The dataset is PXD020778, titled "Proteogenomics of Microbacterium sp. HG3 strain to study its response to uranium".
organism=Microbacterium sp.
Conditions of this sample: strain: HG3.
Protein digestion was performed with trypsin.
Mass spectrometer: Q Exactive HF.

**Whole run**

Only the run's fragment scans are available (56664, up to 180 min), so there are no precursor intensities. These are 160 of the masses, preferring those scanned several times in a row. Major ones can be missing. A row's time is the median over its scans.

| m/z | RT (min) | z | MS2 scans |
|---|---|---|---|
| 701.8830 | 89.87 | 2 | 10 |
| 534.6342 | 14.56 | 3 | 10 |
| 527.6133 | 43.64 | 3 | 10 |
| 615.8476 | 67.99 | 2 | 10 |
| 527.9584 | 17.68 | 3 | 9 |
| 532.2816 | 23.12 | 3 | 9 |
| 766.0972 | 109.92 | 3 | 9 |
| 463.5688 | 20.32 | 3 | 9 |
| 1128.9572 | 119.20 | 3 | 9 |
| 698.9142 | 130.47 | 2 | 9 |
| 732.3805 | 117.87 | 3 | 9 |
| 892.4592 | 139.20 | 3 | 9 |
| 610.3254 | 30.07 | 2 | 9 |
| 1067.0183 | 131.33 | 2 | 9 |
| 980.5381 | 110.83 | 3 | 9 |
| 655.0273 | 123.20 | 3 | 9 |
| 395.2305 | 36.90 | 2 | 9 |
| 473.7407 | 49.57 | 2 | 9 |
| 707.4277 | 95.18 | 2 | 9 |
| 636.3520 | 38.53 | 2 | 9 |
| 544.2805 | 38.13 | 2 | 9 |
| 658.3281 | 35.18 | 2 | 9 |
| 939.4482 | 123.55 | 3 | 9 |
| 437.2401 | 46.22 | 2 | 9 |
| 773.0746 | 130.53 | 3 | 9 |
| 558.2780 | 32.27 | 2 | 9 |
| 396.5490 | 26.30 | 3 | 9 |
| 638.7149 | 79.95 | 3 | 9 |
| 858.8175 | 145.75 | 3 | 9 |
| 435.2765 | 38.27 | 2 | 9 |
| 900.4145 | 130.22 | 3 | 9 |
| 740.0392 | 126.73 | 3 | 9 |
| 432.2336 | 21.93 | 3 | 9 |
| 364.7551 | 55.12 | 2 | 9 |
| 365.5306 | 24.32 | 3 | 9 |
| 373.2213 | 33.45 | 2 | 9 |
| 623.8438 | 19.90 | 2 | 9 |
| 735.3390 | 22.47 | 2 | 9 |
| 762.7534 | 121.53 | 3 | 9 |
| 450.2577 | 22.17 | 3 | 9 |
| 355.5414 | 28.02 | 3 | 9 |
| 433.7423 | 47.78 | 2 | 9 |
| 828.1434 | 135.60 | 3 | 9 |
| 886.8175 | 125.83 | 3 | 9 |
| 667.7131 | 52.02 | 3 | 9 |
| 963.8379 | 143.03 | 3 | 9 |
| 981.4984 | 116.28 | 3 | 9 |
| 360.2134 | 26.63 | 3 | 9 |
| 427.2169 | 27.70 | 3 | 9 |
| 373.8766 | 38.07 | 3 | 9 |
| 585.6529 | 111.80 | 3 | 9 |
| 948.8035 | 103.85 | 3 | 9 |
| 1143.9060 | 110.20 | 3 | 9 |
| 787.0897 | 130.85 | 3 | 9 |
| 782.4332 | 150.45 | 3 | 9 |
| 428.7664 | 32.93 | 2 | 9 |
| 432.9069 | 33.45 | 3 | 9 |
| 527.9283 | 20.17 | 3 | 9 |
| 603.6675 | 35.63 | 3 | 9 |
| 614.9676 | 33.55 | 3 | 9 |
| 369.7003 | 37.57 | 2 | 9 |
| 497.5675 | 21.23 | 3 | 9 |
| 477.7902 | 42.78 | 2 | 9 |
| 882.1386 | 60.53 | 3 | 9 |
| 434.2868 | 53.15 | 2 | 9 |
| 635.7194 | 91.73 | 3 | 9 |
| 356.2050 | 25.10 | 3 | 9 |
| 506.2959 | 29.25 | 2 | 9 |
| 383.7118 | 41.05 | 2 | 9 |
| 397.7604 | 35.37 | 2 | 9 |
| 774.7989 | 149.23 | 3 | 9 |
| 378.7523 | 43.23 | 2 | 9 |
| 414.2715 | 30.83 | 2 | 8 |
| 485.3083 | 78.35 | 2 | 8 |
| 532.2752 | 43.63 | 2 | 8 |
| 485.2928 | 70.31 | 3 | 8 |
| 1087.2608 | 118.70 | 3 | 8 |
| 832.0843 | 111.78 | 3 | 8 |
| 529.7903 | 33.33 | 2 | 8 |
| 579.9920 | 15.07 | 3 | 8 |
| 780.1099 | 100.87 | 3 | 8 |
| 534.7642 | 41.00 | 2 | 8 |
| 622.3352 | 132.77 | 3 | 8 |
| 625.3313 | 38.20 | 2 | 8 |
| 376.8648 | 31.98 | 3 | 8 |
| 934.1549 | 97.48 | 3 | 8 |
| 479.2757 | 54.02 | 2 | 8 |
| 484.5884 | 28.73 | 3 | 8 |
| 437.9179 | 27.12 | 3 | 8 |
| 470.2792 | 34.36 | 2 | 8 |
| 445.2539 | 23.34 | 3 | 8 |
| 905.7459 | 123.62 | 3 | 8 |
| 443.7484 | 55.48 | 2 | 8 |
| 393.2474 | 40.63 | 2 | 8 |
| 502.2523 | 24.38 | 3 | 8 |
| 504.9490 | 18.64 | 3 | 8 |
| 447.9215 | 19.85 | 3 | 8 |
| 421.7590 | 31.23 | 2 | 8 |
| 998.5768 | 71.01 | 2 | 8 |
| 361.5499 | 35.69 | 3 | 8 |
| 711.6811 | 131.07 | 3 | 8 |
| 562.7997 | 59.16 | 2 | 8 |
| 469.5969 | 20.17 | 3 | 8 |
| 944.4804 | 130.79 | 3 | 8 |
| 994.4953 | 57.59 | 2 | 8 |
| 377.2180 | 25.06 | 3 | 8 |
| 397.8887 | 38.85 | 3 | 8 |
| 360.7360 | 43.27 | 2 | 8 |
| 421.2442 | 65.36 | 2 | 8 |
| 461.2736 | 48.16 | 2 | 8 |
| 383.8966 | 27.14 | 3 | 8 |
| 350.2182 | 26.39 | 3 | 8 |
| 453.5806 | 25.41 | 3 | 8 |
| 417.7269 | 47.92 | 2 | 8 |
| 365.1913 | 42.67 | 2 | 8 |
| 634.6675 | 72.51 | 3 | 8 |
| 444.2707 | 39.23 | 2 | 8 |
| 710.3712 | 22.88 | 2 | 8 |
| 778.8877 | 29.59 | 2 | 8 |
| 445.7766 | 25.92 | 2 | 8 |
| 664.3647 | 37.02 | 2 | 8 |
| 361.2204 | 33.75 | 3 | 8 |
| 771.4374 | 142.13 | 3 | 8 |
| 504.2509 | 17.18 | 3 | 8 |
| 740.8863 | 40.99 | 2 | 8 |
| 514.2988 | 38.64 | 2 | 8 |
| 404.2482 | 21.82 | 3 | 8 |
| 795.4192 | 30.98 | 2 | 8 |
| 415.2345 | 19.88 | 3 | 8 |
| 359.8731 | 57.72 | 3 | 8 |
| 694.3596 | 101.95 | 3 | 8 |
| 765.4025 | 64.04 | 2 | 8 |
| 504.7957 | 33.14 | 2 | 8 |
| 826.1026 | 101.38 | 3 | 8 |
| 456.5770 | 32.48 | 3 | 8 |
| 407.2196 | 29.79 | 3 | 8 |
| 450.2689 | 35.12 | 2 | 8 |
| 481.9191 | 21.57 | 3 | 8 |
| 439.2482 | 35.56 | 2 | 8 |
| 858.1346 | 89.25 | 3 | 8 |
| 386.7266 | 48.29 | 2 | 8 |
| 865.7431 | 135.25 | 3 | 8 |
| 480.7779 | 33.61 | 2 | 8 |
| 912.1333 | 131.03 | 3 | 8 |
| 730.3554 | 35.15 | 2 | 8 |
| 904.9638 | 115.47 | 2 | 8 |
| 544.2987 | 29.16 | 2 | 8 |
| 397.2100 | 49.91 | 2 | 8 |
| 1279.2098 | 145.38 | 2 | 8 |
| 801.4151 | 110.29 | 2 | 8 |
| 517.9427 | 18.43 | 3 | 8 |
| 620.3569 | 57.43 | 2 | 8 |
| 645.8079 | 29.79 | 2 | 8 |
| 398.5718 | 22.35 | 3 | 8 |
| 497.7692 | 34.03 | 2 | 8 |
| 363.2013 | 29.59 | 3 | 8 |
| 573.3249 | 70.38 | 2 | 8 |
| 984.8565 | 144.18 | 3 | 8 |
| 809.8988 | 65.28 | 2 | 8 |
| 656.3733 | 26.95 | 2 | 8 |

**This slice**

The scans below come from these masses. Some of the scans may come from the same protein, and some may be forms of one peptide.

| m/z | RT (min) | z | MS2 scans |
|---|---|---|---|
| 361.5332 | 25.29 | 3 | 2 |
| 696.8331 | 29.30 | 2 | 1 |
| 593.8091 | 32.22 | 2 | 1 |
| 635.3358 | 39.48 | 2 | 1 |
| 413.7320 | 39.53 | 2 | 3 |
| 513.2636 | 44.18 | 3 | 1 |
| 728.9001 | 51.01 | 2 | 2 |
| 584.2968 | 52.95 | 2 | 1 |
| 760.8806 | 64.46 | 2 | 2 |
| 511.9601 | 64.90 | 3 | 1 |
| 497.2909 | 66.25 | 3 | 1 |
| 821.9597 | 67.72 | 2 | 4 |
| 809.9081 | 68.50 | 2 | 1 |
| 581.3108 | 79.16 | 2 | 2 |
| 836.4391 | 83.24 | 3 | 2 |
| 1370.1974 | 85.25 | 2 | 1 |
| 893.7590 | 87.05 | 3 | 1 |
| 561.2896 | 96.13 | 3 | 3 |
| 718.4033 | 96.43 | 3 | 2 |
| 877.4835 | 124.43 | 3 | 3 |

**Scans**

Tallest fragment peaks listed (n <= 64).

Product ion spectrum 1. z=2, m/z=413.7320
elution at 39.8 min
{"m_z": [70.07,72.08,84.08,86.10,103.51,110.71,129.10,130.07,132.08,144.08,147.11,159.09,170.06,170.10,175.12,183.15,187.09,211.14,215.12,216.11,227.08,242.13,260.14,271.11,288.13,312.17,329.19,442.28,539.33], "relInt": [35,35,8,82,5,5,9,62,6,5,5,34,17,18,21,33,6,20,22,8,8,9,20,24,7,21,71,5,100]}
Rank 1: WTPLPGR
Posterior probability: 99%
Other contenders: none
Ions assigned: y5 = 539.33, imm(L/I) = 86.10, y3 = 329.19, imm(P) = 70.07, imm(W) = 159.09, PL-CO internal = 183.15, y1 = 175.12, y3-NH3 = 312.17, PL internal = 211.14, a2 = 260.14, b2 = 288.13, y4 = 442.28

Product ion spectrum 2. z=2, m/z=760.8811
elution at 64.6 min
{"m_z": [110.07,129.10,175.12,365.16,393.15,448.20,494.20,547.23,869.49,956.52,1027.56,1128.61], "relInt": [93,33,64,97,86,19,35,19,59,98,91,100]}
Rank 1: [-17.0265]-QSGHTASFYTLVAR
Posterior probability: 90%
Other contenders: none
Ions assigned: y10 = 1128.61, y8 = 956.52, a4 = 365.16, imm(H) = 110.07, y9 = 1027.56, b4 = 393.15, y1 = 175.12, y7 = 869.49, b5 = 494.20, b6-H2O = 547.23

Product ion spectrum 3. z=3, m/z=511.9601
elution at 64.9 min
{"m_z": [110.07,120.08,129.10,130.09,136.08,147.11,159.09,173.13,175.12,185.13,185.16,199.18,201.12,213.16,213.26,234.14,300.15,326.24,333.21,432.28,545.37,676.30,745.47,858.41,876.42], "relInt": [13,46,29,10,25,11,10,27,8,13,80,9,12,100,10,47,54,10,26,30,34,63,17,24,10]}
Rank 1: AFREGDISLLVVSK
Posterior probability: 99%
Other contenders: none
Ions assigned: LV internal = 213.16, LV-CO internal = 185.16, b6 = 676.30, y2 = 234.14, imm(F) = 120.08, y5 = 545.37, y4 = 432.28, y1-H2O = 129.10, IS-CO internal = 173.13, y3 = 333.21, b8-H2O = 858.41, y7 = 745.47, IS internal = 201.12, y1 = 147.11, y1-NH3 = 130.09, b8 = 876.42, LLV internal = 326.24

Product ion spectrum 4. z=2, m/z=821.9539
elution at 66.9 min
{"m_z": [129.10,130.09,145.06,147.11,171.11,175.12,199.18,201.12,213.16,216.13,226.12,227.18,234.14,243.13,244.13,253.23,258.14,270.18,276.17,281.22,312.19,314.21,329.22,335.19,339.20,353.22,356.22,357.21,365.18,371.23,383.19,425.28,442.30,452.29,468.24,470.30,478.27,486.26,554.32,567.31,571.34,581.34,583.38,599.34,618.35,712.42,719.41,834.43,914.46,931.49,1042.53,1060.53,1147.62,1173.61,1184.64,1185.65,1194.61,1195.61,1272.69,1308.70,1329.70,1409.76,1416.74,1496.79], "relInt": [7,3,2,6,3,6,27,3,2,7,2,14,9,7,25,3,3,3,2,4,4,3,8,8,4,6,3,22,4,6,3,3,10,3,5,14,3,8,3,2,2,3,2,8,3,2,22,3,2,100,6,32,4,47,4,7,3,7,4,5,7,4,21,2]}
Rank 1: LISGVLEPDTGTALTR
Posterior probability: 99%
Other contenders: none
Ions assigned: y9 = 931.49, y11 = 1173.61, y10 = 1060.53, a2 = 199.18, SGV internal = 244.13, ISGV internal = 357.21, y7 = 719.41, y14 = 1416.74, b2 = 227.18, b5 = 470.30, a5 = 442.30, LE internal = 243.13, y13 = 1329.70, b4 = 371.23, y1 = 175.12, y10-H2O = 1042.53, b4-H2O = 353.22, y12 = 1272.69, y8 = 834.43, ISG internal = 258.14, b5-H2O = 452.29, b3 = 314.21, GVL internal = 270.18, IS internal = 201.12, y2 = 276.17, SGV-H2O internal = 226.12, y9-NH3 = 914.46, b6 = 583.38, b7 = 712.42, VL internal = 213.16, SG internal = 145.06

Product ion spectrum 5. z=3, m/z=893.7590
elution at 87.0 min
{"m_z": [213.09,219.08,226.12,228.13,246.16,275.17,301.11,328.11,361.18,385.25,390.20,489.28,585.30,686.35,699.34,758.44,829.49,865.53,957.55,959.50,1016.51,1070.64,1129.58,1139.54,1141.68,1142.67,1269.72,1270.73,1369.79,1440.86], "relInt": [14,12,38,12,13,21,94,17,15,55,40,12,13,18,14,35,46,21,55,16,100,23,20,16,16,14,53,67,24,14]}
Rank 1: AM[+15.9949]ADAAAQEQTGMSAVLGGDEDALLAR via the M+1 peak
Posterior probability: 50%
Other contenders: AMADAAAQEQTGM[+15.9949]SAVLGGDEDALLAR via the M+1 peak (confidence 5%)
Positional isomers that this scan does not fully resolve.
Ions assigned, taking the likeliest candidate: y10 = 1016.51, b3-CH4SO = 226.12, y11 = 1129.58, y9 = 959.50, y2 = 246.16, b2 = 219.08

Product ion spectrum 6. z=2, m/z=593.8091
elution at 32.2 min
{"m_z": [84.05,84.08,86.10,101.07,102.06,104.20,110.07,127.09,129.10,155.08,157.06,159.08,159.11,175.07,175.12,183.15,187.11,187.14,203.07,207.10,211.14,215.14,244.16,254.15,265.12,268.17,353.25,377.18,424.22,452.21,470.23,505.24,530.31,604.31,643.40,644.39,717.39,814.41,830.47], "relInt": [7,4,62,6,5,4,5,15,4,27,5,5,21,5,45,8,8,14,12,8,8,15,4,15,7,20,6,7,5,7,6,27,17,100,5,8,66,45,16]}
Rank 1: SDGPLIVQSDR
Posterior probability: 99%
Other contenders: none
Ions assigned: y5 = 604.31, y6 = 717.39, imm(L/I) = 86.10, y1 = 175.12, y4 = 505.24, GP internal = 155.08, GPL internal = 268.17, y7 = 830.47, GP-CO internal = 127.09, b2 = 203.07, PL-CO internal = 183.15, PL internal = 211.14, b5-H2O = 452.21, imm(Q-NH3) = 84.05, y3 = 377.18, b5 = 470.23, imm(Q) = 101.07, a2 = 175.07

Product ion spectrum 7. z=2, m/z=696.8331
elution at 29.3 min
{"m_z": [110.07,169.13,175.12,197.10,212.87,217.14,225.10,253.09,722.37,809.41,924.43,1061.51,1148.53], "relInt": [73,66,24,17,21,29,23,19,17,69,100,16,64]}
Rank 1: LMSHDSFTEVAR
Posterior probability: 99%
Other contenders: none
Ions assigned: y8 = 924.43, imm(H) = 110.07, y7 = 809.41, y10 = 1148.53, a2 = 217.14, y1 = 175.12, SH internal = 225.10, HD internal = 253.09, SH-CO internal = 197.10, y6 = 722.37, y9 = 1061.51

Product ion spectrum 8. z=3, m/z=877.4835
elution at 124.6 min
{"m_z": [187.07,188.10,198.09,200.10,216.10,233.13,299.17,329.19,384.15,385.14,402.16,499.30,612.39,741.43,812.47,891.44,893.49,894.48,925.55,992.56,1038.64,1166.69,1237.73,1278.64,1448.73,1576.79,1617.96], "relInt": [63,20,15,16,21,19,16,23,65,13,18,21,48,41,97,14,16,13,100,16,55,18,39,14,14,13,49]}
Rank 1: QSGEPYITHPLAVAQILAELGLGPR
Posterior probability: 99%
Other contenders: none
Ions assigned: y9 = 925.55, y8 = 812.47, b4-H2O = 384.15, GE internal = 187.07, y10 = 1038.64, y16 = 1617.96, y6 = 612.39, y7 = 741.43, y12 = 1237.73, y3 = 329.19, b2 = 216.10, y5 = 499.30, a2 = 188.10, b4 = 402.16, y11 = 1166.69, AQ internal = 200.10, VAQ internal = 299.17, b2-H2O = 198.09, b4-NH3 = 385.14

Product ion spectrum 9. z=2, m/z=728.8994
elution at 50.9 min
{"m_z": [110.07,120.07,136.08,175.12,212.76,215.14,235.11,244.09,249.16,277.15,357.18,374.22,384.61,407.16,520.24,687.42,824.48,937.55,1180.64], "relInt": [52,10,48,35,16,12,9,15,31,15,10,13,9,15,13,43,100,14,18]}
Rank 1: IYNEIHSLIAQR
Posterior probability: 99%
Other contenders: none
Ions assigned: y7 = 824.48, imm(H) = 110.07, imm(Y) = 136.08, y6 = 687.42, y1 = 175.12, a2 = 249.16, y10 = 1180.64, b2 = 277.15, NE internal = 244.09, YNE internal = 407.16, y8 = 937.55, y3 = 374.22, b4 = 520.24, NEI internal = 357.18

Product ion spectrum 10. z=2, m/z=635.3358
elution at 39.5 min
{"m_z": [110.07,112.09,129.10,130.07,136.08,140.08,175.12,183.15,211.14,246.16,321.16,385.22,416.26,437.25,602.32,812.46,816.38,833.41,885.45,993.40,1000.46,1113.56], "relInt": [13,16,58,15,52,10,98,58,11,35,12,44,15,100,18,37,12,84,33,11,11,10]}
Rank 1: RIDAVYDVYR
Posterior probability: 99%
Other contenders: none
Ions assigned: y3 = 437.25, y1 = 175.12, b7 = 833.41, imm(Y) = 136.08, b3 = 385.22, y7 = 885.45, imm(R-NH3) = 112.09, b7-NH3 = 816.38, y2-NH3 = 321.16, y9 = 1113.56

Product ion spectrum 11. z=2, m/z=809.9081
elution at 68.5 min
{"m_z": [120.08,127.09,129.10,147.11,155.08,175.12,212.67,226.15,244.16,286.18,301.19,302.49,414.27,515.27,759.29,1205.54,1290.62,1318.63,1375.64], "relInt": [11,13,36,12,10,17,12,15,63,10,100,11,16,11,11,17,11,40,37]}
Rank 1: EDGREGDVFSLIGPK
Posterior probability: 90%
Other contenders: none
Ions assigned: y3 = 301.19, y2 = 244.16, b12 = 1318.63, b13 = 1375.64, y1-H2O = 129.10, b11 = 1205.54, y4 = 414.27, y2-H2O = 226.15, GP-CO internal = 127.09, y1 = 147.11, a12 = 1290.62, imm(F) = 120.08, b7 = 759.29, GP internal = 155.08

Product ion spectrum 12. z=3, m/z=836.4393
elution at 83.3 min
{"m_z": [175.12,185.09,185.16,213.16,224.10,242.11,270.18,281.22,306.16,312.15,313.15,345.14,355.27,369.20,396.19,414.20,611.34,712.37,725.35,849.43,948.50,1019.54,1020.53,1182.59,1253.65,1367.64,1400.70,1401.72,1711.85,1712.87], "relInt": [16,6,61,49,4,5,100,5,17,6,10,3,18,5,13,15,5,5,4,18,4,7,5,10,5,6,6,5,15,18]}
Rank 1: VIGLPSGATPVDFAYAVHTEIGHR
Posterior probability: 99%
Other contenders: none
Ions assigned: b3 = 270.18, a2 = 185.16, b2 = 213.16, y15 isotope = 1712.87, y7 = 849.43, y1 = 175.12, y15 = 1711.85, PSGAT internal = 414.20, PSGA internal = 313.15, y10 = 1182.59, y9 = 1019.54, PS internal = 185.09, PVD internal = 312.15, y12 = 1400.70, y11 = 1253.65, PSG internal = 242.11, y6 = 712.37, y3 = 369.20, y8 = 948.50, PSG-H2O internal = 224.10

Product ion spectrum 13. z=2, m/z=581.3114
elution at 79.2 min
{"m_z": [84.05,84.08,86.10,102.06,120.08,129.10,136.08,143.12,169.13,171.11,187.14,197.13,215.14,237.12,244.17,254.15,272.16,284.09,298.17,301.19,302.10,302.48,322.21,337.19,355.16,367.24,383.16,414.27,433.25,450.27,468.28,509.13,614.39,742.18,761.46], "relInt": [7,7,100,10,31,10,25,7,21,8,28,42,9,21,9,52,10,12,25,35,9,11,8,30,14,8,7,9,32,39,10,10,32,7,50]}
Against scan 11, this peptide measures about 457.19 Da lighter. Shared peaks include that scan's y2, y3 and y4. Moved by the same mass: that scan's b7 to 302.10 (b3 here).
Rank 1: EGDVFSLIGPK
Posterior probability: 99%
Other contenders: none
Ions assigned: imm(L/I) = 86.10, y7 = 761.46, y3 = 301.19, y6 = 614.39, imm(F) = 120.08, b3-H2O = 284.09, y1-H2O = 129.10, a1 = 102.06, b3 = 302.10, y2 = 244.17, y4 = 414.27, IG internal = 171.11, b4-H2O = 383.16, IG-CO internal = 143.12, imm(E-H2O) = 84.05, imm(K-NH3) = 84.08

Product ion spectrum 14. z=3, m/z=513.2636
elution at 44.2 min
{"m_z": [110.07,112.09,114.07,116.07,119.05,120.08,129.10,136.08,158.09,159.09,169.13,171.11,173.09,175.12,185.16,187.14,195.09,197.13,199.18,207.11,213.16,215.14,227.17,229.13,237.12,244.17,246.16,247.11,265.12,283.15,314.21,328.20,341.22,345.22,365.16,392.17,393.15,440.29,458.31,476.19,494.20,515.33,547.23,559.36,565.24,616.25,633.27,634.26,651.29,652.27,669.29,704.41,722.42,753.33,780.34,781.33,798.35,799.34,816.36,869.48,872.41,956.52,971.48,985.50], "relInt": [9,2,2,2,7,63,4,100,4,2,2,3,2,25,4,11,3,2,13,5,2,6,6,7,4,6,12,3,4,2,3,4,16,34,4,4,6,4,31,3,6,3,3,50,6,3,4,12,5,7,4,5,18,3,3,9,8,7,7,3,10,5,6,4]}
Relative to scan 2, this peptide measures about 17.02 Da heavier. Shared peaks include that scan's y1, y7 and y8.
Rank 1: QSGHTASFYTLVAR
Posterior probability: 99%
Other contenders: none
Ions assigned: imm(Y) = 136.08, imm(F) = 120.08, y5 = 559.36, y3 = 345.22, y4 = 458.31, y1 = 175.12, y6 = 722.42, y2 = 246.16, TL-CO internal = 187.14, imm(H) = 110.07, b8-H2O = 798.35, y2-NH3 = 229.13, b7-NH3 = 652.27, b8 = 816.36, b8-NH3 = 799.34, b5-NH3 = 494.20, TL internal = 215.14, b6-NH3 = 565.24, b4-NH3 = 393.15, b7-H2O = 651.29, y8 = 956.52, y6-H2O = 704.41, y1-NH3 = 158.09, b7 = 669.29, LV-CO internal = 185.16, y3-NH3 = 328.20, YT-CO internal = 237.12, b4-H2O = 392.17, YT internal = 265.12, y7 = 869.48, b5-H2O^2+ = 247.11, GH internal = 195.09, VA internal = 171.11, TLV internal = 314.21, LV internal = 213.16, imm(R-NH3) = 112.09, TL-H2O internal = 197.13, TA internal = 173.09

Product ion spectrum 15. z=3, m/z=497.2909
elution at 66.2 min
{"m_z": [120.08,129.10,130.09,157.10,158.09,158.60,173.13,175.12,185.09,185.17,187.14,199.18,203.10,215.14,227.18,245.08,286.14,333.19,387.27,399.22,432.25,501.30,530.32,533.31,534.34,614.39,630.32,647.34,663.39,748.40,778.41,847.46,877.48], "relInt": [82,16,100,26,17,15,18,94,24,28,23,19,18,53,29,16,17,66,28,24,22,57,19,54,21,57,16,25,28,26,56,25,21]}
Rank 1: TTTLILVTNTVSAR
Posterior probability: 99%
Other contenders: none
Ions assigned: y1 = 175.12, y3 = 333.19, y5 = 533.31, y7 = 748.40, y6 = 647.34, y8 = 847.46, b4-H2O = 399.22, b2-H2O = 185.09, y4 = 432.25, b5 = 530.32, b2 = 203.10, b3-H2O = 286.14, y1-NH3 = 158.09, y6-NH3 = 630.32
Likely interfering peptide: KTTAVIVDEFVLR (3+, m/z 497.63): y3 = 387.27, b5 = 501.30, y4 = 534.34, b6 = 614.39, y5 = 663.39, y6 = 778.41, y7 = 877.48

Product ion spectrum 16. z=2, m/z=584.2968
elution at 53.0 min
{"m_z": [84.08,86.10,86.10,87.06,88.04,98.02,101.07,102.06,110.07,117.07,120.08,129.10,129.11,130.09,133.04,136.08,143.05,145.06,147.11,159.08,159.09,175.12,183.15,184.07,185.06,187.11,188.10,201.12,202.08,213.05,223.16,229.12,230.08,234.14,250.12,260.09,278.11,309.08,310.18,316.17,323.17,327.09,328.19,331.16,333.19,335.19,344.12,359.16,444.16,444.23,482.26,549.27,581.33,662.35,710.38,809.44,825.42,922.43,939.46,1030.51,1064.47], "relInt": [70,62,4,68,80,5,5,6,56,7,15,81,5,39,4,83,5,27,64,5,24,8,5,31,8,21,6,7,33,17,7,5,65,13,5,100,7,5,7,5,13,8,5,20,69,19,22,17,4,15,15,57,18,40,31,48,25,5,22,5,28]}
Rank 1: SGDVVEVFTSK
Posterior probability: 99%
Other contenders: none
Ions assigned: b3 = 260.09, y1-H2O = 129.10, imm(D) = 88.04, imm(K-NH3) = 84.08, y1 = 147.11, y7 = 809.44, y1-NH3 = 130.09, y6 = 710.38, b2 = 145.06, a4 = 331.16, y3 = 335.19, y5 = 581.33, b4 = 359.16, imm(F) = 120.08, y4 = 482.26, y2 = 234.14, a2 = 117.07, VVE-H2O internal = 310.18, imm(E) = 102.06, VVE internal = 328.19
Likely interfering peptide: NDNYLSEWK (2+, m/z 584.77): b2 = 230.08, y2 = 333.19, b3 = 344.12, y4 = 549.27, y5 = 662.35, y6 = 825.42, y7 = 939.46

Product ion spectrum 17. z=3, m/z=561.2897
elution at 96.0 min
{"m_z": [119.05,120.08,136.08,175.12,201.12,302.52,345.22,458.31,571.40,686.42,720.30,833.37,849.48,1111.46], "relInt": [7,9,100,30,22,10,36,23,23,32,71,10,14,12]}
Rank 1: GREFDDIYDLIGIR
Posterior probability: 99%
Other contenders: none
Ions assigned: imm(Y) = 136.08, b6 = 720.30, y3 = 345.22, y6 = 686.42, y1 = 175.12, y5 = 571.40, y4 = 458.31, y7 = 849.48, b9 = 1111.46, b7 = 833.37, imm(F) = 120.08

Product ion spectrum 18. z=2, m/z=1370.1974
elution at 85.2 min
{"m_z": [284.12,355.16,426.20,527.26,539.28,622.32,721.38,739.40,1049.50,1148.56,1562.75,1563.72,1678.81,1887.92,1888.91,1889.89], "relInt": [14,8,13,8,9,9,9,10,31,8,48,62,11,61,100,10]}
Rank 1: VLTPDAAALPIDPTTDVPAGYTEQQR
Posterior probability: 60%
Other contenders: none
Ions assigned: y17 = 1887.92, y14 = 1562.75, y9 = 1049.50, PDA internal = 284.12, PDAAA internal = 426.20, b8 = 739.40, b8-H2O = 721.38, PDAAAL internal = 539.28, y10 = 1148.56, PDAA internal = 355.16

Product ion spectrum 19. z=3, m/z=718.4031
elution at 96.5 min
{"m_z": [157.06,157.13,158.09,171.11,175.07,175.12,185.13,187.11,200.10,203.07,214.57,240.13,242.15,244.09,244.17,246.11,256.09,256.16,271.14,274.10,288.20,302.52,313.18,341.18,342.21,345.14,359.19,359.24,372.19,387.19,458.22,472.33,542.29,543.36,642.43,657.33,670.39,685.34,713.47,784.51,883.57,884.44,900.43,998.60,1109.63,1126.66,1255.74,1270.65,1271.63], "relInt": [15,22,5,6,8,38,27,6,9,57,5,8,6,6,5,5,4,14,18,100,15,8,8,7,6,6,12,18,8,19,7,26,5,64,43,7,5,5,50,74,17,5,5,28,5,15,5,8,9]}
Rank 1: SDALAQALEKQDVAAVALALR
Posterior probability: 99%
Other contenders: none
Ions assigned: b3 = 274.10, y8 = 784.51, y5 = 543.36, b2 = 203.07, y7 = 713.47, y6 = 642.43, y1 = 175.12, y10 = 998.60, AL internal = 185.13, y4 = 472.33, AL-CO internal = 157.13, b4 = 387.19, y3 = 359.24, AQA internal = 271.14, y9 = 883.57, y2 = 288.20, y11 = 1126.66, ALA internal = 256.16, a4 = 359.19, AQ internal = 200.10, a2 = 175.07, KQD internal = 372.19, b12 = 1270.65, b7 = 657.33, b5 = 458.22, VA internal = 171.11, y3-NH3 = 342.21, QD internal = 244.09, VAA internal = 242.15, y1-NH3 = 158.09, y11-NH3 = 1109.63, a3 = 246.11, b3-H2O = 256.09

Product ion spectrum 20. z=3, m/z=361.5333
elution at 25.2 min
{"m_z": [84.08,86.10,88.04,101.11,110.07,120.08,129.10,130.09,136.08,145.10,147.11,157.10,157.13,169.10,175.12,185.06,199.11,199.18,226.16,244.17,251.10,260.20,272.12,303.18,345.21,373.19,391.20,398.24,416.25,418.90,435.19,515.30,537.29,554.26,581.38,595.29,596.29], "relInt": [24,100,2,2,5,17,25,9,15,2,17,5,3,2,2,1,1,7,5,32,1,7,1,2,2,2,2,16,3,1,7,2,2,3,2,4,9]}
Rank 1: FKDYIATPK
Posterior probability: 99%
Other contenders: none
Ions assigned: imm(L/I) = 86.10, y2 = 244.17, y1-H2O = 129.10, imm(K-NH3) = 84.08, y1 = 147.11, imm(F) = 120.08, y4-H2O = 398.24, imm(Y) = 136.08, y1-NH3 = 130.09, y2-H2O = 226.16, b4 = 554.26, y4 = 416.25, y3 = 345.21, imm(D) = 88.04, b3 = 391.20, imm(K) = 101.11, b3-H2O = 373.19, TP internal = 199.11

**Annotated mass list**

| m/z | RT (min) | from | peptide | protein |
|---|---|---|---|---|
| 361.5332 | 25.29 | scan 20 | FKDYIATPK | Bifunctional (P)ppGpp synthetase/guanosine-3',5'-bis(Diphosphate) 3'-pyrophosphohydrolase (A0ACD4BAH1) |
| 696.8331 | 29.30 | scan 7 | LMSHDSFTEVAR | Bifunctional (P)ppGpp synthetase/guanosine-3',5'-bis(Diphosphate) 3'-pyrophosphohydrolase (A0ACD4BAH1) |
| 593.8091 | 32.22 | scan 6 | SDGPLIVQSDR | DEAD/DEAH box helicase (A0ACD4B3P9) |
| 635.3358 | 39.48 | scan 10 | RIDAVYDVYR | Bifunctional (P)ppGpp synthetase/guanosine-3',5'-bis(Diphosphate) 3'-pyrophosphohydrolase (A0ACD4BAH1) |
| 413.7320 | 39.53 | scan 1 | WTPLPGR | Bifunctional (P)ppGpp synthetase/guanosine-3',5'-bis(Diphosphate) 3'-pyrophosphohydrolase (A0ACD4BAH1) |
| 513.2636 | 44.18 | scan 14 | QSGHTASFYTLVAR | DEAD/DEAH box helicase (A0ACD4B3P9) |
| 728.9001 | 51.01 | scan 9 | IYNEIHSLIAQR | Bifunctional (P)ppGpp synthetase/guanosine-3',5'-bis(Diphosphate) 3'-pyrophosphohydrolase (A0ACD4BAH1) |
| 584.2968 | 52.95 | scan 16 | SGDVVEVFTSK | Bifunctional (P)ppGpp synthetase/guanosine-3',5'-bis(Diphosphate) 3'-pyrophosphohydrolase (A0ACD4BAH1) |
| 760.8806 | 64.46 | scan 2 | [-17.0265]-QSGHTASFYTLVAR | DEAD/DEAH box helicase (A0ACD4B3P9) |
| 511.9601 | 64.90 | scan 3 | AFREGDISLLVVSK | DEAD/DEAH box helicase (A0ACD4B3P9) |
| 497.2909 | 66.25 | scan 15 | TTTLILVTNTVSAR | DEAD/DEAH box helicase (A0ACD4B3P9) |
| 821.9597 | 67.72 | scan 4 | LISGVLEPDTGTALTR | - |
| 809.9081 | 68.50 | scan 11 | EDGREGDVFSLIGPK | DEAD/DEAH box helicase (A0ACD4B3P9) |
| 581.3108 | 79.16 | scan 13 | EGDVFSLIGPK | DEAD/DEAH box helicase (A0ACD4B3P9) |
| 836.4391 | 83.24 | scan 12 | VIGLPSGATPVDFAYAVHTEIGHR | Bifunctional (P)ppGpp synthetase/guanosine-3',5'-bis(Diphosphate) 3'-pyrophosphohydrolase (A0ACD4BAH1) |
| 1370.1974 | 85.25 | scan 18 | VLTPDAAALPIDPTTDVPAGYTEQQR (uncertain) | - |
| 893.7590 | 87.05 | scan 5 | AM[+15.9949]ADAAAQEQTGMSAVLGGDEDALLAR via the M+1 peak (uncertain) | - |
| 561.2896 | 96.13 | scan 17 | GREFDDIYDLIGIR | Bifunctional (P)ppGpp synthetase/guanosine-3',5'-bis(Diphosphate) 3'-pyrophosphohydrolase (A0ACD4BAH1) |
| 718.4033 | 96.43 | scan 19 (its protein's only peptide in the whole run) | SDALAQALEKQDVAAVALALR | Dehydrogenase (A0ACD4B4B5) (rests on one peptide) |
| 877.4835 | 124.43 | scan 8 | QSGEPYITHPLAVAQILAELGLGPR | Bifunctional (P)ppGpp synthetase/guanosine-3',5'-bis(Diphosphate) 3'-pyrophosphohydrolase (A0ACD4BAH1) |

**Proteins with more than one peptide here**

- Scans 1, 7, 8, 9, 10, 12, 16, 17 and 20: 9 peptides of Bifunctional (P)ppGpp synthetase/guanosine-3',5'-bis(Diphosphate) 3'-pyrophosphohydrolase (NMQ05_08710, A0ACD4BAH1, Microbacterium maritypicum). These scans cover residues 66-90, 218-229, 275-288, 308-323, 425-448, 467-477, 534-545 and 737-746 of its 750 residues.
- Scans 2, 3, 6, 11, 13, 14 and 15: 6 peptides of DEAD/DEAH box helicase (NMQ05_13525, A0ACD4B3P9, Microbacterium maritypicum). These scans cover residues 2-12, 222-235, 329-343, 449-462 and 501-514 of its 546 residues.